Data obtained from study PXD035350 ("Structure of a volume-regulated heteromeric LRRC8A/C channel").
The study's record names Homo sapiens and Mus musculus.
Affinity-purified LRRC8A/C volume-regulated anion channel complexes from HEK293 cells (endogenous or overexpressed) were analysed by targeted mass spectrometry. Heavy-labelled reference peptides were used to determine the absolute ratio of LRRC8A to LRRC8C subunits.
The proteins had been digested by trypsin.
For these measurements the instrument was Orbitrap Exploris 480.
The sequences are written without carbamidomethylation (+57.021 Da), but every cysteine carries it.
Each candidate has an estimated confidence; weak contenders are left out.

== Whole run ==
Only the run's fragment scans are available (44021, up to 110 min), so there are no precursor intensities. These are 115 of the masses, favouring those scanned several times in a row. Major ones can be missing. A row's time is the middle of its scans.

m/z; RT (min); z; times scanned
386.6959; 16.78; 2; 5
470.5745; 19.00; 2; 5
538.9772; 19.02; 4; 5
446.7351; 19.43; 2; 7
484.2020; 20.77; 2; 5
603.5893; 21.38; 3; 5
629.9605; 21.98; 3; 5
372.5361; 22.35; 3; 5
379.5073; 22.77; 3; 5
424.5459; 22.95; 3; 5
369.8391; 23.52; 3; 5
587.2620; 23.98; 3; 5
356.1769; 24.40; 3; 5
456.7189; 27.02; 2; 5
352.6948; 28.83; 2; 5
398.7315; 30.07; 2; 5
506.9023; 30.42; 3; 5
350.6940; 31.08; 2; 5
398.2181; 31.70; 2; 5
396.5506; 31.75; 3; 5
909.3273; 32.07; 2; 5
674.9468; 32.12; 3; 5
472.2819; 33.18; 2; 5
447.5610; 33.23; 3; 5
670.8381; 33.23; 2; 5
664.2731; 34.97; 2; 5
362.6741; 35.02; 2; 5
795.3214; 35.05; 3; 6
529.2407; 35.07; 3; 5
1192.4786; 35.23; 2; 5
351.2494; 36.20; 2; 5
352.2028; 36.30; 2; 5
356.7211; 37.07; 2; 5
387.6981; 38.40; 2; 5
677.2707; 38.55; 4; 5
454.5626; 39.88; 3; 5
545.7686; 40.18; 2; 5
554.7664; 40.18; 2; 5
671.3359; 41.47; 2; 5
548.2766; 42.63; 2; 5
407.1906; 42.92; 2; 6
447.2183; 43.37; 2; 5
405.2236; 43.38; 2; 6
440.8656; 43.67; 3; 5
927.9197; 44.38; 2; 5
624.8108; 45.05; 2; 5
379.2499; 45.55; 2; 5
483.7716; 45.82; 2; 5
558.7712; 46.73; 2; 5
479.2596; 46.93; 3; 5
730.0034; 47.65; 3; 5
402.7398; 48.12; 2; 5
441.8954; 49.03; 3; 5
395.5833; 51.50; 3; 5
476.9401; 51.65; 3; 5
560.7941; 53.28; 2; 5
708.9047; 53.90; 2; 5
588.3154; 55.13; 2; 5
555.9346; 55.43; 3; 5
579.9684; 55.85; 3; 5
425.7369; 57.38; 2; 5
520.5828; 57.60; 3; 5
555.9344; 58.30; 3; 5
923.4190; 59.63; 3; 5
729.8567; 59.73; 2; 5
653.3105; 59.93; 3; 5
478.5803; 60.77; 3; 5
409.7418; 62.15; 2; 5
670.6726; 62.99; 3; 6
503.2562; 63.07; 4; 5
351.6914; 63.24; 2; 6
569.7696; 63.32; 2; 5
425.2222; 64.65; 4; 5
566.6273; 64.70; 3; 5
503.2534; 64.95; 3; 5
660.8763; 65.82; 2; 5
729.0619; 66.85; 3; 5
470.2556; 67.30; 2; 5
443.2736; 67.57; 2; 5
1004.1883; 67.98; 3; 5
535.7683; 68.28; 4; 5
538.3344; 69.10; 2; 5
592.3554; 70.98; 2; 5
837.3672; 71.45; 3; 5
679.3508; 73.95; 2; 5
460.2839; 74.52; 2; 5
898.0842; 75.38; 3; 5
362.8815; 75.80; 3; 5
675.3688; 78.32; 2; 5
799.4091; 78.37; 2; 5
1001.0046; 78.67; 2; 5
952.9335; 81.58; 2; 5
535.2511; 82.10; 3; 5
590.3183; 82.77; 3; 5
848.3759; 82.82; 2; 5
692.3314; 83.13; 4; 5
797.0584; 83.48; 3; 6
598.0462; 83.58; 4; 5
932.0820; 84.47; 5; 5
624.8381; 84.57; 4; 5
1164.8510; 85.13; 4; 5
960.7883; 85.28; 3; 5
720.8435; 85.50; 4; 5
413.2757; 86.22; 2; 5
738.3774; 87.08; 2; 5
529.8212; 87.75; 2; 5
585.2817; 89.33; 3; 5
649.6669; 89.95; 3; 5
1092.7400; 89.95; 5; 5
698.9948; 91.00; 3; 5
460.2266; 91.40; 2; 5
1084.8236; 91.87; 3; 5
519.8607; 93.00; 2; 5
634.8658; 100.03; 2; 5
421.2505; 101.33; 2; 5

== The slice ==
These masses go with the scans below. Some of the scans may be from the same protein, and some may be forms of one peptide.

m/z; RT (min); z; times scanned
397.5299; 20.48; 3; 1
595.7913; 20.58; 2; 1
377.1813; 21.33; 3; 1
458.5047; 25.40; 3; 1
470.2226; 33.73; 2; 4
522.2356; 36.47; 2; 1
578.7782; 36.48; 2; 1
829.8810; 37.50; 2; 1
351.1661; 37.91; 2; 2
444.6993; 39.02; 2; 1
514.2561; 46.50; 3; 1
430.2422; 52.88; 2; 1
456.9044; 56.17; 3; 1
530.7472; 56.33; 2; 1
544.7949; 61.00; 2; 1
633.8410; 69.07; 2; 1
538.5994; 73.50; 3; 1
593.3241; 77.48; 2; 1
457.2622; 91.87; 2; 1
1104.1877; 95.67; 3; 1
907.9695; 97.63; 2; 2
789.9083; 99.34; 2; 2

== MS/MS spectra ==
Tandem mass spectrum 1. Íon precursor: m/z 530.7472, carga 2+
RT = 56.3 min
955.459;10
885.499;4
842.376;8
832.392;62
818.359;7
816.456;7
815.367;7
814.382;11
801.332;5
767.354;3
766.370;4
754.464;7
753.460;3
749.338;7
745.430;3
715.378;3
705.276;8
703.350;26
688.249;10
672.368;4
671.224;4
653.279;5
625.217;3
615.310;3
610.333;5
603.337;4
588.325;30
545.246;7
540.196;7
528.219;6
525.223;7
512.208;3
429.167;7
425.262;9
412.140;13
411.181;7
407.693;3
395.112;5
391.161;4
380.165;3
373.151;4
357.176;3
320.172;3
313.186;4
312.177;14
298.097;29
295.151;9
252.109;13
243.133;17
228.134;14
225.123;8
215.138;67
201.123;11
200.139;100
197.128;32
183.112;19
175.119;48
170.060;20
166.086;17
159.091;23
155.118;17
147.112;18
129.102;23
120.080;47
Plausible peptides: unknown

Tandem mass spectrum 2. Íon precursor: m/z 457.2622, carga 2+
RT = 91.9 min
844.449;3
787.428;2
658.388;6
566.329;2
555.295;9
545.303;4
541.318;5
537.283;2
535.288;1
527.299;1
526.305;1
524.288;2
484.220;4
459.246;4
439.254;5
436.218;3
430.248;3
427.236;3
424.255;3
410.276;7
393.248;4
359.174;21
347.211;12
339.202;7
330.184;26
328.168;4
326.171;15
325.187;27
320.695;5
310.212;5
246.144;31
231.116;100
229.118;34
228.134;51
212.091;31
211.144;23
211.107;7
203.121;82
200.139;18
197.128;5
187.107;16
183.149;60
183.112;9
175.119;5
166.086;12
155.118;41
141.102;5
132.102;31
Plausible peptides:
* VMVQPINL (firm, 98%)
Matched peaks:
- y1, 132.102
- internal-PI-CO, 183.149
- a2, 203.121
- internal-PI, 211.144
- y2-H2O, 228.134
- y2-NH3, 229.118
- b2, 231.116
- y2, 246.144
- internal-VQP, 325.187
- b3, 330.184
- internal-QPI, 339.202
- internal-MVQ, 359.174
- y4-NH3, 439.254
- a5, 527.299
- b5-H2O, 537.283
- b5, 555.295

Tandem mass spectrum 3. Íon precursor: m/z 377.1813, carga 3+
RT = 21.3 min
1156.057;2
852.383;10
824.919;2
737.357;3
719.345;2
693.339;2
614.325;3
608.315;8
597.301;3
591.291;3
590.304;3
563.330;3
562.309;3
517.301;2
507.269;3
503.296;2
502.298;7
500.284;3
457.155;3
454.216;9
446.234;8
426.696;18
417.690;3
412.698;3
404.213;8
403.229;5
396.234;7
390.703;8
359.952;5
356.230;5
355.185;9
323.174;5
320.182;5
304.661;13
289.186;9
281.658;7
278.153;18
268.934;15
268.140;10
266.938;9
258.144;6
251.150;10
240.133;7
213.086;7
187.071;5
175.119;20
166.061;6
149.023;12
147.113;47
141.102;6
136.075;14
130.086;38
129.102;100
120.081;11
Plausible peptides:
* [Gln->pyro-Glu]-QRKPDEDMK (firm, 99%)
Matched peaks:
- y1-H2O, 129.102
- y1-NH3, 130.086
- y1, 147.113
- b2, 268.140
- y2, 278.153
- b5 2+, 304.661
- b3, 396.234
- b7-H2O 2+, 417.690
- b7 2+, 426.696
- internal-PDED, 457.155
- b5-H2O, 590.304
- b5-NH3, 591.291
- b5, 608.315
- b6-H2O, 719.345
- b6, 737.357
- b7, 852.383

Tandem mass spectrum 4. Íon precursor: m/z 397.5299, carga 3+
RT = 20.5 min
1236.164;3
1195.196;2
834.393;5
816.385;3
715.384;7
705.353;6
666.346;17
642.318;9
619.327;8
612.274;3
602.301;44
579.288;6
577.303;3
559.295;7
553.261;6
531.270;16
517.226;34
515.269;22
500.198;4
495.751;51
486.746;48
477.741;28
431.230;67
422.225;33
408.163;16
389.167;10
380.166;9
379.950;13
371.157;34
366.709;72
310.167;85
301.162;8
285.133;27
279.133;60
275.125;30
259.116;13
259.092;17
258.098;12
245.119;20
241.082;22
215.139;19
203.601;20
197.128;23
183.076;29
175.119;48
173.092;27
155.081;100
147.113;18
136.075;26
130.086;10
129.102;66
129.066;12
Plausible peptides:
* EAEEISSNRR (firm, 99%)
Matched peaks:
- a2, 173.092
- y1, 175.119
- b2-H2O, 183.076
- internal-EE-H2O, 241.082
- internal-EE, 259.092
- y5-H2O 2+, 301.162
- y5 2+, 310.167
- y6 2+, 366.709
- y7-H2O 2+, 422.225
- y7 2+, 431.230
- y8-H2O 2+, 486.746
- y8 2+, 495.751
- y4-NH3, 515.269
- y9 2+, 531.270
- y5-NH3, 602.301
- y5, 619.327
- y6-NH3, 715.384

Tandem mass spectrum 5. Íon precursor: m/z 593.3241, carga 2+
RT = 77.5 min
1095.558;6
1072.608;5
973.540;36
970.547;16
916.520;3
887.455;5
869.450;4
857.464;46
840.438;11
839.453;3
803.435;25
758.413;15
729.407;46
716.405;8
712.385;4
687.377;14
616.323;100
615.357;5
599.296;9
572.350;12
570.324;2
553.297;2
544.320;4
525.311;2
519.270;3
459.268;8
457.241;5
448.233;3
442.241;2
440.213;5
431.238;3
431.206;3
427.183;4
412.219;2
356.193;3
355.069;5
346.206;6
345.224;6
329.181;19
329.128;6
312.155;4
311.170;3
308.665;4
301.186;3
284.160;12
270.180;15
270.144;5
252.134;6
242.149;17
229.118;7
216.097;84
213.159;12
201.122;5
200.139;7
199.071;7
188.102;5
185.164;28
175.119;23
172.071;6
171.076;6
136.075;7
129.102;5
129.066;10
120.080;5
Plausible peptides:
* TNIQLPACLR (firm, 99%)
Matched peaks:
- y1, 175.119
- a2, 188.102
- b2-NH3, 199.071
- b2, 216.097
- internal-IQ, 242.149
- a3, 301.186
- y5 2+, 308.665
- b3-H2O, 311.170
- b3-NH3, 312.155
- internal-PAC, 329.128
- b3, 329.181
- internal-NIQ, 356.193
- y3-NH3, 431.206
- b4-NH3, 440.213
- y3, 448.233
- b4, 457.241
- y4, 519.270
- b5-NH3, 553.297
- b5, 570.324
- y5-NH3, 599.296
- y5, 616.323
- y6-NH3, 712.385
- y6, 729.407
- y7-NH3, 840.438
- y7, 857.464
- y8, 970.547

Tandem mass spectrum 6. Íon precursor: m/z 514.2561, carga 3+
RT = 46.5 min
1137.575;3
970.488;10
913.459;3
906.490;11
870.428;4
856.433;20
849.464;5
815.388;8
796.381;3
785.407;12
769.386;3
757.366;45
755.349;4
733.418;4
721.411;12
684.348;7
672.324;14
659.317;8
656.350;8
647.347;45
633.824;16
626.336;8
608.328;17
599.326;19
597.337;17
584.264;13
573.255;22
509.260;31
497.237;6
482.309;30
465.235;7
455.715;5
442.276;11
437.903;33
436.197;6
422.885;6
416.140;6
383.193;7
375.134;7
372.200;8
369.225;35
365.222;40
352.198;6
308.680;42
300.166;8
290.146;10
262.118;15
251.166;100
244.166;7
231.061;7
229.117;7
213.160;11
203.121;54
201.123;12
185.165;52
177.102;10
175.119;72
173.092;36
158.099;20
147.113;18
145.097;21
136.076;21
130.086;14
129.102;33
Plausible peptides: unidentified
Seems to contain ions of: TAVCDIPPR, 2+, precursor 514.76. Ions: b2 173.092, y1 175.119, y3 369.225, y4 482.309, y5 597.337, y6 757.366, y7 856.433

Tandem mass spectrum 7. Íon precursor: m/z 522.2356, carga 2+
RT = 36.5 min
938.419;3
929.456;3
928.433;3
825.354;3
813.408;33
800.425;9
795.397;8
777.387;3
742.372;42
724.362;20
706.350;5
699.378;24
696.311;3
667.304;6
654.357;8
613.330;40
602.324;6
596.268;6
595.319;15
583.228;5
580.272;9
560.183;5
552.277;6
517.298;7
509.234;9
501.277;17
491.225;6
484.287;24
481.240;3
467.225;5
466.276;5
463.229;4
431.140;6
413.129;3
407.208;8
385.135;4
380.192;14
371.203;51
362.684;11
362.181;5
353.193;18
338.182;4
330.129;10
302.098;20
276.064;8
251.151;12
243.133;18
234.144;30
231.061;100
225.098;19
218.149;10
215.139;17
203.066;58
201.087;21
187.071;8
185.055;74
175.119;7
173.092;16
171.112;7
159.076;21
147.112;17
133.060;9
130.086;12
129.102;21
Plausible peptides:
* DDAEEIHSK (firm, 99%)
Matched peaks:
- y1-H2O, 129.102
- y1-NH3, 130.086
- y1, 147.112
- internal-DA-CO, 159.076
- internal-AE-CO, 173.092
- internal-DA, 187.071
- internal-AE, 201.087
- a2, 203.066
- internal-EI-CO, 215.139
- internal-HS, 225.098
- b2, 231.061
- y2, 234.144
- internal-EI, 243.133
- internal-IH, 251.151
- b3, 302.098
- internal-AEE, 330.129
- internal-IHS, 338.182
- y3-H2O, 353.193
- internal-EIH-H2O, 362.181
- y6-H2O 2+, 362.684
- y3, 371.203
- internal-EIH, 380.192
- y7 2+, 407.208
- b4-H2O, 413.129
- b4, 431.140
- y4-H2O, 466.276
- internal-EIHS, 467.225
- y4, 484.287
- internal-EEIH, 509.234
- b5, 560.183
- y5-H2O, 595.319
- y5, 613.330
- y6-H2O, 724.362
- y6, 742.372
- y7-H2O, 795.397
- y7, 813.408
- y8, 928.433

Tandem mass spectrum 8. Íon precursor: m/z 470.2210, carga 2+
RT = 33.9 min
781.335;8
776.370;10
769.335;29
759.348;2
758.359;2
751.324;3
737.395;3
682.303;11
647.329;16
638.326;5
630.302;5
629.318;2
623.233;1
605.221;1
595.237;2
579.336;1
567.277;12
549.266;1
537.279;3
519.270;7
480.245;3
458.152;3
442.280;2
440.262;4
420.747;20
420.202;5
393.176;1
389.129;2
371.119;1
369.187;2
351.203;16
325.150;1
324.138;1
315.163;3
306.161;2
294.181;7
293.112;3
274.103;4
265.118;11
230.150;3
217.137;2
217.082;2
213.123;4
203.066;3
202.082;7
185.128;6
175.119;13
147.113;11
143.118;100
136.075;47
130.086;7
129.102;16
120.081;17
Plausible peptides:
* YEQVNMR (firm, 99%)
Matched peaks:
- imm Y, 136.075
- y1, 175.119
- a2, 265.118
- b2, 293.112
- y2, 306.161
- a3, 393.176
- y3, 420.202
- y4, 519.270
- y5-NH3, 630.302
- y5, 647.329
- y6-H2O, 758.359
- y6-NH3, 759.348
- y6, 776.370

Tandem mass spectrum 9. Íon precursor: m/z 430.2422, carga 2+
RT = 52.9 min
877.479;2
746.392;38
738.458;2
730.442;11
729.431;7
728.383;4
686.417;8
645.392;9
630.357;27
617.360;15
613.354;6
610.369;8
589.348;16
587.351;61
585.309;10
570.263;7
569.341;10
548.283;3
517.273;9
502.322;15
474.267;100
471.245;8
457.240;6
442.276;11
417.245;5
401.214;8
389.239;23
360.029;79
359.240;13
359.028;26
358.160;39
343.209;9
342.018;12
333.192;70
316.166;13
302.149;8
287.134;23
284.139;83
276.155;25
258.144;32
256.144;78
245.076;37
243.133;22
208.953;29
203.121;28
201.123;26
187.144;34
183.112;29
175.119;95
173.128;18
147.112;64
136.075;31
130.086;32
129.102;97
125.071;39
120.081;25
Plausible peptides:
* IEDLIEK (fair, 65%)
* LDELLEK (speculative, 30%)
Matched peaks, taking the likeliest candidate:
- y1-H2O, 129.102
- y1-NH3, 130.086
- y1, 147.112
- b2, 243.133
- y2-H2O, 258.144
- y2, 276.155
- b3, 358.160
- y3, 389.239
- b4, 471.245
- y4, 502.322
- y6-H2O, 728.383
- y6, 746.392

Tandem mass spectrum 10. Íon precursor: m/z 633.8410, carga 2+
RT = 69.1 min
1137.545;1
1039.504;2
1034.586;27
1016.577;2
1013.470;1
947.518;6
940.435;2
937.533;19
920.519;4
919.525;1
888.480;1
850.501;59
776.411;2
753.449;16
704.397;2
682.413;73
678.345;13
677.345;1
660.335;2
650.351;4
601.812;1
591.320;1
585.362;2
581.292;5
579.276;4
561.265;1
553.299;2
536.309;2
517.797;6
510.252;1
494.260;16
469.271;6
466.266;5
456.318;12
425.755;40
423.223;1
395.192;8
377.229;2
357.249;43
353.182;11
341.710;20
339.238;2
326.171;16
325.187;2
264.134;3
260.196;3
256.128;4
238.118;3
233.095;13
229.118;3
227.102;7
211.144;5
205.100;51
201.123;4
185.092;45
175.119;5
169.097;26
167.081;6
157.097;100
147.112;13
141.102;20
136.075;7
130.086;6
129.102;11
Plausible peptides:
* TMPSPAPEVPLK (firm, 99%)
Matched peaks:
- y1-H2O, 129.102
- y1-NH3, 130.086
- internal-PA-CO, 141.102
- y1, 147.112
- internal-PS-CO, 157.097
- internal-PS-H2O, 167.081
- internal-PA, 169.097
- internal-PS, 185.092
- internal-EV-CO, 201.123
- a2, 205.100
- internal-PL, 211.144
- internal-PE, 227.102
- internal-EV, 229.118
- b2, 233.095
- internal-SPA-H2O, 238.118
- internal-SPA, 256.128
- y2, 260.196
- internal-PEV, 326.171
- y3-H2O, 339.238
- y6 2+, 341.710
- internal-PSPA, 353.182
- y3, 357.249
- y7 2+, 377.229
- internal-PAPE, 395.192
- internal-PEVP, 423.223
- y8 2+, 425.755
- y4, 456.318
- y9 2+, 469.271
- internal-PAPEV, 494.260
- y10 2+, 517.797
- internal-PEVPL, 536.309
- internal-PSPAPE, 579.276
- y5, 585.362
- y6, 682.413
- y7, 753.449
- y8, 850.501
- y9-H2O, 919.525
- y9, 937.533
- y10-H2O, 1016.577
- y10, 1034.586

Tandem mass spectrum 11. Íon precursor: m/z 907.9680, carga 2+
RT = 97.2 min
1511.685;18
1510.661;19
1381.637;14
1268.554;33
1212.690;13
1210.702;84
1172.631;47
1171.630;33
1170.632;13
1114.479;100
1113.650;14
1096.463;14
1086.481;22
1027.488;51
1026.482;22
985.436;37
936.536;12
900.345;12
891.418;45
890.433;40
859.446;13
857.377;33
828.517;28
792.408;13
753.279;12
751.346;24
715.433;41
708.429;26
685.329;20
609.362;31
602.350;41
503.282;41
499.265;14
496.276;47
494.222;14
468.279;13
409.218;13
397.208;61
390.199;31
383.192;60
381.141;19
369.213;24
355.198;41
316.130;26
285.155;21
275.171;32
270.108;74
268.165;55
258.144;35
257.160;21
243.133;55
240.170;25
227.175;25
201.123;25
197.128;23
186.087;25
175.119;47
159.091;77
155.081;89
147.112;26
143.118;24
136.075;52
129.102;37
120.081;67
Plausible peptides: unidentified

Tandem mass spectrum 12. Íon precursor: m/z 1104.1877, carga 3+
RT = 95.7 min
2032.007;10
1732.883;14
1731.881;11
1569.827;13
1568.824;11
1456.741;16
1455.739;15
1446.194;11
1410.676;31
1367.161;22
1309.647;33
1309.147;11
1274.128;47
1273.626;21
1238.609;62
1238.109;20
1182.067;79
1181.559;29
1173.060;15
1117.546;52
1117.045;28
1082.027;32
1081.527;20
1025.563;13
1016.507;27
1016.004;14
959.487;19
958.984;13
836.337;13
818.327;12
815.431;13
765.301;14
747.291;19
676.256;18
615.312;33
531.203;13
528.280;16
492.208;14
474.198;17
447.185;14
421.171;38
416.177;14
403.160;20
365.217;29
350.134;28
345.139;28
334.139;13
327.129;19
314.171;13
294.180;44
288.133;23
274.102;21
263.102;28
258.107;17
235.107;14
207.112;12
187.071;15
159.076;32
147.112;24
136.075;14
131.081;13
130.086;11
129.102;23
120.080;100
Plausible peptides:
* ASFDASDAAIEAMNGQYLCNRPITVSYAFK (firm, 99%)
Matched peaks:
- imm F, 120.080
- y1-H2O, 129.102
- y1-NH3, 130.086
- a2, 131.081
- imm Y, 136.075
- y1, 147.112
- b2, 159.076
- internal-DA, 187.071
- internal-SF-CO, 207.112
- internal-SF, 235.107
- internal-DAA, 258.107
- internal-FD, 263.102
- internal-DAS, 274.102
- b3-H2O, 288.133
- y2, 294.180
- internal-AIE, 314.171
- internal-FDA, 334.139
- internal-ASDA, 345.139
- internal-SFD, 350.134
- y3, 365.217
- b4-H2O, 403.160
- b4, 421.171
- b5-H2O, 474.198
- b5, 492.208
- y4, 528.280
- y5, 615.312
- b7-H2O, 676.256
- b8-H2O, 747.291
- b8, 765.301
- y7, 815.431
- b9-H2O, 818.327
- b9, 836.337
- y16 2+, 958.984
- y16 2+ isotope, 959.487
- y17 2+, 1016.004
- y17 2+ isotope, 1016.507
- y9, 1025.563
- y18 2+, 1081.527
- y18 2+ isotope, 1082.027
- y19 2+, 1117.045
- y19 2+ isotope, 1117.546
- y20-NH3 2+, 1173.060
- y20 2+, 1181.559
- y20 2+ isotope, 1182.067
- y21 2+, 1238.109
- y22 2+, 1273.626
- y22 2+ isotope, 1274.128
- y23 2+, 1309.147
- y23 2+ isotope, 1309.647
- y12, 1455.739
- y12 isotope, 1456.741
- y13, 1568.824
- y13 isotope, 1569.827
- y14, 1731.881
- y14 isotope, 1732.883

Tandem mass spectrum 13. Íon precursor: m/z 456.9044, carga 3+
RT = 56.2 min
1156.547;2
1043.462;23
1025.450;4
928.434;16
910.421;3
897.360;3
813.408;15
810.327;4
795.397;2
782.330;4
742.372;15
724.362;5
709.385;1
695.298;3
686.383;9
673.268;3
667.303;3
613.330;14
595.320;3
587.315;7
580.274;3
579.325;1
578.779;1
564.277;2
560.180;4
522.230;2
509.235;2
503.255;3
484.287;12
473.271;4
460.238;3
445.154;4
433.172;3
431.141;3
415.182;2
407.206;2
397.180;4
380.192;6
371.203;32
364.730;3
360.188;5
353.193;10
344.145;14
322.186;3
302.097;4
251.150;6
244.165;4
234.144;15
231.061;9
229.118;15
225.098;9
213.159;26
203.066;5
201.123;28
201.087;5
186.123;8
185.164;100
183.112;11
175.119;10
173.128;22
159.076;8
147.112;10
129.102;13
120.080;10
Against scan 7, the neutral mass is about 325.23 Da heavier. Recurring here: that scan's y2, y3, y4, y5, y6, y7, y7 2+ and y8.
Plausible peptides:
* LVLDDAEEIHSK (firm, 99%)
Matched peaks:
- y1-H2O, 129.102
- y1, 147.112
- a2, 185.164
- internal-AE, 201.087
- internal-LD-CO, 201.123
- internal-DD-CO, 203.066
- b2, 213.159
- internal-HS, 225.098
- internal-LD, 229.118
- internal-DD, 231.061
- y2, 234.144
- internal-IH, 251.150
- internal-DDA, 302.097
- internal-LDD, 344.145
- y3-H2O, 353.193
- y3, 371.203
- internal-EIH, 380.192
- y7 2+, 407.206
- internal-LDDA, 415.182
- internal-DDAE, 431.141
- internal-DAEE, 445.154
- y4, 484.287
- internal-EEIH, 509.235
- y9 2+, 522.230
- y10 2+, 578.779
- y5-H2O, 595.320
- y5, 613.330
- y6-H2O, 724.362
- y6, 742.372
- y7-H2O, 795.397
- y7, 813.408
- y8-H2O, 910.421
- y8, 928.434
- y9-H2O, 1025.450
- y9, 1043.462
- y10, 1156.547

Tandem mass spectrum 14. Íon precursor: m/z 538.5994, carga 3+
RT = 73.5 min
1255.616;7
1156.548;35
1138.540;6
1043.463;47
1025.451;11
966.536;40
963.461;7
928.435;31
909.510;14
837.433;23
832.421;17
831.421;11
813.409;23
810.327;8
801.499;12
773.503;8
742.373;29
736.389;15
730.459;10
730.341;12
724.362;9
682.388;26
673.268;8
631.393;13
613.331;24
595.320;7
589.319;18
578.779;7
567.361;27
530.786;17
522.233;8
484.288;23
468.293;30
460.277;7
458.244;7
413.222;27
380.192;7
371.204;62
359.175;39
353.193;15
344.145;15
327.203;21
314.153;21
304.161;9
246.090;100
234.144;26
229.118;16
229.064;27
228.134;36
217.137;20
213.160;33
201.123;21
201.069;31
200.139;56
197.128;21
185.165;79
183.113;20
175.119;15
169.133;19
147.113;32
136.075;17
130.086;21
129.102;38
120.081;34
Relative to scan 13, the neutral mass is about 245.08 Da heavier. The peaks in common include that scan's y5, y6, y7, y8, y9, y9 2+, y10 and y10 2+. Moved by the same mass: that scan's b2 to 458.244 (b4 here).
Plausible peptides:
* MNLVLDDAEEIHSK (firm, 99%)
Matched peaks:
- y1-H2O, 129.102
- y1-NH3, 130.086
- y1, 147.113
- internal-LV-CO, 185.165
- internal-NL-CO, 200.139
- internal-LD-CO, 201.123
- internal-LV, 213.160
- internal-NL, 228.134
- b2-NH3, 229.064
- internal-LD, 229.118
- y2, 234.144
- b2, 246.090
- internal-NLV, 327.203
- internal-LDD, 344.145
- y3-H2O, 353.193
- b3, 359.175
- y3, 371.204
- internal-EIH, 380.192
- b4, 458.244
- y4, 484.288
- y9 2+, 522.233
- y10 2+, 578.779
- y5-H2O, 595.320
- y5, 613.331
- y6-H2O, 724.362
- y6, 742.373
- y7, 813.409
- y8, 928.435
- y9-H2O, 1025.451
- y9, 1043.463
- y10-H2O, 1138.540
- y10, 1156.548
- y11, 1255.616

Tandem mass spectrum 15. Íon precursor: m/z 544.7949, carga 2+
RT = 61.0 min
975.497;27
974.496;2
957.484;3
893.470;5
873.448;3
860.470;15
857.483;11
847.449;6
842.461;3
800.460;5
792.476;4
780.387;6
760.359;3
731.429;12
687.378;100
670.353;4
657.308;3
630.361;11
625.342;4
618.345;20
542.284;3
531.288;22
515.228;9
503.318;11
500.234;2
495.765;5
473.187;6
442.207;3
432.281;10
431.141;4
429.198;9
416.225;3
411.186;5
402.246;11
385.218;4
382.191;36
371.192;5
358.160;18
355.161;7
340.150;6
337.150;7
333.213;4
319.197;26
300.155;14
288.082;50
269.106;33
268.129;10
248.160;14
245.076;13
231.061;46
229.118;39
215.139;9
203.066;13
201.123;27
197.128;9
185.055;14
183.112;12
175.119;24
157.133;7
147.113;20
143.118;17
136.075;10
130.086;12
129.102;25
Plausible peptides:
* IDEIDAIATK (firm, 99%)
Matched peaks:
- y1-H2O, 129.102
- y1-NH3, 130.086
- y1, 147.113
- a2, 201.123
- b2, 229.118
- y2, 248.160
- internal-IDA, 300.155
- y3, 319.197
- b3-H2O, 340.150
- b3, 358.160
- internal-DAIA, 371.192
- internal-EIDA, 429.198
- y4, 432.281
- internal-DEID, 473.187
- y5, 503.318
- y6, 618.345
- b6, 657.308
- y7, 731.429
- y8-H2O, 842.461
- y8, 860.470
- y9-H2O, 957.484
- y9, 975.497

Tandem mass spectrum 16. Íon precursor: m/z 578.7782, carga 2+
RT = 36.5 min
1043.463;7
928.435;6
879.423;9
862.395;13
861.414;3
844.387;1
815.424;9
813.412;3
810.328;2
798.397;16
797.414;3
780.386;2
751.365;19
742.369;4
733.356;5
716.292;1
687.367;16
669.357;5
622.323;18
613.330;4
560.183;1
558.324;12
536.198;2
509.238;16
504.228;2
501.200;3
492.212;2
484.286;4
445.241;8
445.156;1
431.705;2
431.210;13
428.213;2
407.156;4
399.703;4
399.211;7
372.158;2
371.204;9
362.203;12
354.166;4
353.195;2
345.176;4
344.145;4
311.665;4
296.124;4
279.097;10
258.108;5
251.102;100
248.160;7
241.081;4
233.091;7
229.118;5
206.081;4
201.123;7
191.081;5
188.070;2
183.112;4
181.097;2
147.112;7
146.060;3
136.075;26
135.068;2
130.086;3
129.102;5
Relative to scan 7, the neutral mass is about 113.09 Da heavier. The peaks in common include scan 7's y1, y3, y4, y5, y6, y7 and y8. Moved by the same mass: that scan's b2 to 344.145 (b3 here).
Plausible peptides:
* LDDAEEIHSK (good, 90%)
Matched peaks:
- y1-H2O, 129.102
- y1-NH3, 130.086
- y1, 147.112
- a2, 201.123
- b2, 229.118
- b3, 344.145
- y3-H2O, 353.195
- y3, 371.204
- y4, 484.286
- y5, 613.330
- y6, 742.369
- y7, 813.412
- y8, 928.435
- y9, 1043.463

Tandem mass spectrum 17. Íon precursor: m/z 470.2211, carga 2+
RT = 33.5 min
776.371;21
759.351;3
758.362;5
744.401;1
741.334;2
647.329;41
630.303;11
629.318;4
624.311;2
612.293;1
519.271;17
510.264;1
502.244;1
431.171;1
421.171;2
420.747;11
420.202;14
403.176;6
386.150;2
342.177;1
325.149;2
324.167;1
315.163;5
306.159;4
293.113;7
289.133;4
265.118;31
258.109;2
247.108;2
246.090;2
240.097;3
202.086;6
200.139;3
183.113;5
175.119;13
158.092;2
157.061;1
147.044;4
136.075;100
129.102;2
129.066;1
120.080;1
Same precursor as scan 8 and at about the same time. The peaks in common include that scan's b2, y1, y2, y3, y4, y5 and y6.
Plausible peptides:
* YEQVNMR (firm, 99%)
Matched peaks:
- imm Y, 136.075
- y1-NH3, 158.092
- y1, 175.119
- internal-EQ-H2O, 240.097
- internal-NM, 246.090
- internal-EQ, 258.109
- a2, 265.118
- y2-NH3, 289.133
- b2, 293.113
- y2, 306.159
- y5 2+, 324.167
- internal-QVN, 342.177
- y3-NH3, 403.176
- y3, 420.202
- b3, 421.171
- y4-NH3, 502.244
- y4, 519.271
- y5-NH3, 630.303
- y5, 647.329
- y6-H2O, 758.362
- y6-NH3, 759.351
- y6, 776.371

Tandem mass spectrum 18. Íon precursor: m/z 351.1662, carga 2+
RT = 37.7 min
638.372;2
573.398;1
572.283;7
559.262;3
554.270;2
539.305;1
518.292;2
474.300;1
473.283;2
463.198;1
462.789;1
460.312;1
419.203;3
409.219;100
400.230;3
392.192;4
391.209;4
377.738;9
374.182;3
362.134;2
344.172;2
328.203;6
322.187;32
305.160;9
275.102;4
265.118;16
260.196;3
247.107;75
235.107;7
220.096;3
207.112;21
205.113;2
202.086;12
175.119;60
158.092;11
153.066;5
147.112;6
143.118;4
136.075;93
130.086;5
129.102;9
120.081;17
Plausible peptides: not identified

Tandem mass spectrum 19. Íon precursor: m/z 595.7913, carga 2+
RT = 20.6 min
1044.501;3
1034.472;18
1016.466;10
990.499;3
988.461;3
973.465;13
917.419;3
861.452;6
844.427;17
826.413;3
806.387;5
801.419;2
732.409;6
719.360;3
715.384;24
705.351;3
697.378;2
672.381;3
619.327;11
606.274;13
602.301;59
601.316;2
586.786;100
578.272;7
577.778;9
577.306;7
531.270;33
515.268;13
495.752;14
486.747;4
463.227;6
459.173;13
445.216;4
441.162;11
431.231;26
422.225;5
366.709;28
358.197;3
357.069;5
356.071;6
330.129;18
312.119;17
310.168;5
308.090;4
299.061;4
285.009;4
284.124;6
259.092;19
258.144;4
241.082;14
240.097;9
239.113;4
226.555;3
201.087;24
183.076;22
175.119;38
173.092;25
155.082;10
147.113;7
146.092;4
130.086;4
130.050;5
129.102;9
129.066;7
The same neutral mass as scan 4, in a different charge state and at about the same time. Shared peaks include scan 4's y1, y5, y5 2+, y6 2+, y7 2+, y8 2+ and y9 2+.
Plausible peptides:
* EAEEISSNRR (firm, 99%)
Matched peaks:
- a2, 173.092
- y1, 175.119
- b2-H2O, 183.076
- b2, 201.087
- internal-EE-H2O, 241.082
- internal-EE, 259.092
- y5 2+, 310.168
- b3-H2O, 312.119
- b3, 330.129
- y6-NH3 2+, 358.197
- y6 2+, 366.709
- y7-H2O 2+, 422.225
- y7 2+, 431.231
- b4-H2O, 441.162
- internal-SSNR, 445.216
- b4, 459.173
- y8-H2O 2+, 486.747
- y8 2+, 495.752
- y4-NH3, 515.268
- y9 2+, 531.270
- p-H2O 2+, 586.786
- y5-H2O, 601.316
- y5-NH3, 602.301
- y5, 619.327
- y6-NH3, 715.384
- y6, 732.409
- y7-NH3, 844.427
- y7, 861.452
- y8-NH3, 973.465
- y8, 990.499
- b9, 1016.466
- y9-NH3, 1044.501

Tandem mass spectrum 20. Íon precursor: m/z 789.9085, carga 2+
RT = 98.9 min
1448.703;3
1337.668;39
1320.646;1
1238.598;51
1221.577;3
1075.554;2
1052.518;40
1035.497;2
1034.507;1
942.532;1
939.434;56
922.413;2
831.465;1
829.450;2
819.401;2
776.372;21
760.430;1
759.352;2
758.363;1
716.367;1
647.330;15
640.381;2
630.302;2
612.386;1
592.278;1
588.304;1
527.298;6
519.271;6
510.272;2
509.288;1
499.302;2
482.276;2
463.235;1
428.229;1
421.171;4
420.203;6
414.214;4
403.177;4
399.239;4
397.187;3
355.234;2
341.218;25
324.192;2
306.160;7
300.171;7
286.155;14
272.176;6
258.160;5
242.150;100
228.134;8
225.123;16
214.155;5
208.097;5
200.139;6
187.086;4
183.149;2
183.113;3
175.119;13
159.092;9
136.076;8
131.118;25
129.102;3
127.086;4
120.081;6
Relative to scan 17, the neutral mass is about 639.37 Da heavier. Shared peaks include that scan's y1, y2, y3, y4, y5 and y6.
Plausible peptides:
* IQVWLYEQVNMR (firm, 99%)
Matched peaks:
- imm Y, 136.076
- imm W, 159.092
- y1, 175.119
- internal-QV-CO, 200.139
- a2, 214.155
- b2-NH3, 225.123
- internal-QV, 228.134
- b2, 242.150
- internal-VW-CO, 258.160
- internal-WL-CO, 272.176
- internal-VW, 286.155
- internal-WL, 300.171
- y2, 306.160
- b3-NH3, 324.192
- b3, 341.218
- internal-VWL, 399.239
- y3-NH3, 403.177
- internal-QVW, 414.214
- y3, 420.203
- internal-YEQ, 421.171
- internal-WLY, 463.235
- a4, 499.302
- b4-H2O, 509.288
- b4-NH3, 510.272
- y4, 519.271
- b4, 527.298
- internal-WLYE, 592.278
- a5, 612.386
- y5-NH3, 630.302
- b5, 640.381
- y5, 647.330
- y6-H2O, 758.363
- y6-NH3, 759.352
- y6, 776.372
- y7-NH3, 922.413
- y7, 939.434
- y8-H2O, 1034.507
- y8-NH3, 1035.497
- y8, 1052.518
- y9-NH3, 1221.577
- y9, 1238.598
- y10-NH3, 1320.646
- y10, 1337.668
- y11-NH3, 1448.703

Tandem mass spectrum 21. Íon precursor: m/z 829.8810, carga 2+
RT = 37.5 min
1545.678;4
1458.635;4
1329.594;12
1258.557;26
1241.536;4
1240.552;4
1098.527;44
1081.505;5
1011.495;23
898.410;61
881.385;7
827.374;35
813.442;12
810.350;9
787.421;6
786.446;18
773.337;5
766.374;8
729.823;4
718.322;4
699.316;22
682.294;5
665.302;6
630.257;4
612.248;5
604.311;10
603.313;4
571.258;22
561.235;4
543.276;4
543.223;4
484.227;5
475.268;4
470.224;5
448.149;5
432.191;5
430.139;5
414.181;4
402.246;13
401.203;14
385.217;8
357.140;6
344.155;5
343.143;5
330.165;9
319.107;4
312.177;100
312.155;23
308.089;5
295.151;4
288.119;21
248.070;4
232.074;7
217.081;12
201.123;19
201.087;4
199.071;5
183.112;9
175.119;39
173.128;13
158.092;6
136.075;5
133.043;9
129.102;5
Plausible peptides:
* ISEACSLAQQSGDHR (firm, 99%)
Matched peaks:
- imm C(cam), 133.043
- y1-NH3, 158.092
- a2, 173.128
- y1, 175.119
- b2-H2O, 183.112
- internal-SE-H2O, 199.071
- internal-EA, 201.087
- b2, 201.123
- internal-SE, 217.081
- internal-AC, 232.074
- internal-CS, 248.070
- internal-SEA, 288.119
- y2-NH3, 295.151
- b3-H2O, 312.155
- y2, 312.177
- internal-ACS, 319.107
- b3, 330.165
- internal-QQS, 344.155
- b4, 401.203
- internal-ACSL, 432.191
- internal-SEAC, 448.149
- y4, 484.227
- b5-H2O, 543.223
- b5, 561.235
- y5, 571.258
- b6-H2O, 630.257
- y12 2+, 665.302
- y6-NH3, 682.294
- y6, 699.316
- y13 2+, 729.823
- y14 2+, 773.337
- y7-NH3, 810.350
- y7, 827.374
- y8-NH3, 881.385
- y8, 898.410
- y9, 1011.495
- y10-NH3, 1081.505
- y10, 1098.527
- y11-H2O, 1240.552
- y11-NH3, 1241.536
- y11, 1258.557
- y12, 1329.594
- y13, 1458.635
- y14, 1545.678

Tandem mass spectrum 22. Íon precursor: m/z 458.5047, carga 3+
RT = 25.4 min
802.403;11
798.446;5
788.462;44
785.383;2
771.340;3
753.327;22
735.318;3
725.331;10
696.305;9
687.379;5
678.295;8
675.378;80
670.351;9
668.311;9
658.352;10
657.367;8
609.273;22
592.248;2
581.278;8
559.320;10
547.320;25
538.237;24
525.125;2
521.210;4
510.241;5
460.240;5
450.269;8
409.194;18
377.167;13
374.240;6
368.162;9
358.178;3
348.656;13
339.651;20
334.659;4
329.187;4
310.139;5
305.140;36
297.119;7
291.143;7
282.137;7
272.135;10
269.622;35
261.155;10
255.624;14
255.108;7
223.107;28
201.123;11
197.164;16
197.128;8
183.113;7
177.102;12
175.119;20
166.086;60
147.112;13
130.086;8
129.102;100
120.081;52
Plausible peptides: no peptide assigned

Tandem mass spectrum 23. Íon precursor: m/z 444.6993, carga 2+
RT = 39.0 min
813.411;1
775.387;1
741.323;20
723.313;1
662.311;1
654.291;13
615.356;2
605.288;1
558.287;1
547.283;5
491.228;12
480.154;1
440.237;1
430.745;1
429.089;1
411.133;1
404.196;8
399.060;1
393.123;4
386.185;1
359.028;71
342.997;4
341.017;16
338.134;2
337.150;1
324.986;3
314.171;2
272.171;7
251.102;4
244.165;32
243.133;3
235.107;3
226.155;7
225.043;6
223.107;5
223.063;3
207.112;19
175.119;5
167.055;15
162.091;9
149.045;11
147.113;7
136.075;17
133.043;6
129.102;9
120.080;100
Plausible peptides:
* FSYSCPK (firm, 99%)
Matched peaks:
- imm F, 120.080
- y1-H2O, 129.102
- imm C(cam), 133.043
- imm Y, 136.075
- y1, 147.113
- a2, 207.112
- internal-SY-CO, 223.107
- y2-H2O, 226.155
- b2, 235.107
- y2, 244.165
- internal-SY, 251.102
- internal-SYS, 338.134
- y3-H2O, 386.185
- internal-YSC-H2O, 393.123
- y3, 404.196
- internal-YSC, 411.133
- y4, 491.228
- y5, 654.291
- y6-H2O, 723.313
- y6, 741.323

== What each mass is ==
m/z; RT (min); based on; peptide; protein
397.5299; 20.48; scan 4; EAEEISSNRR; COG8
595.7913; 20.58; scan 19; EAEEISSNRR; COG8
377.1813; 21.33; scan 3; [Gln->pyro-Glu]-QRKPDEDMK; NUP98
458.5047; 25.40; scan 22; unknown; -
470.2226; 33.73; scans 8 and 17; YEQVNMR; SNRPE
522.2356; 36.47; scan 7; DDAEEIHSK; SNRPE
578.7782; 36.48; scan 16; LDDAEEIHSK; SNRPE
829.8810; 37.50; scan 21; ISEACSLAQQSGDHR; NUP98
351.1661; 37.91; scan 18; unknown; -
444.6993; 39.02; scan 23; FSYSCPK; EIF3L
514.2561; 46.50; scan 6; unknown; -
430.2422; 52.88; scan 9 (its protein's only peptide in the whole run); IEDLIEK (uncertain); Cip2a (or a close relative), if the peptide is right (rests on one peptide)
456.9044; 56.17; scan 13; LVLDDAEEIHSK; SNRPE
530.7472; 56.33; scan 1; unknown; -
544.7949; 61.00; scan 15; IDEIDAIATK; PSMC4
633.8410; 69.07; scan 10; TMPSPAPEVPLK; NUP98
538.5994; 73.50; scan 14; MNLVLDDAEEIHSK; SNRPE
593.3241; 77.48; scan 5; TNIQLPACLR; COG8
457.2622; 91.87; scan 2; VMVQPINL; SNRPE
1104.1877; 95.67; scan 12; ASFDASDAAIEAMNGQYLCNRPITVSYAFK; SF3B4
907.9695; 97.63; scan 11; unknown; -
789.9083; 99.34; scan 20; IQVWLYEQVNMR; SNRPE

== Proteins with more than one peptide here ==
- Scans 2, 7, 8, 13, 14, 16, 17 and 20: 7 peptides of Small nuclear ribonucleoprotein E (SNRPE, P62304). These scans cover residues 13-20, 31-42 and 54-67 of its 92 residues.
- Scans 3, 10 and 21: 3 peptides of Nuclear pore complex protein Nup98-Nup96 (NUP98, P52948). These scans cover residues 1096-1107, 1205-1213 and 1343-1357 of its 1817 residues.
- Scans 4, 5 and 19: 2 peptides of Conserved oligomeric Golgi complex subunit 8 (COG8, Q96MW5). These scans cover residues 131-140 and 218-227 of its 612 residues.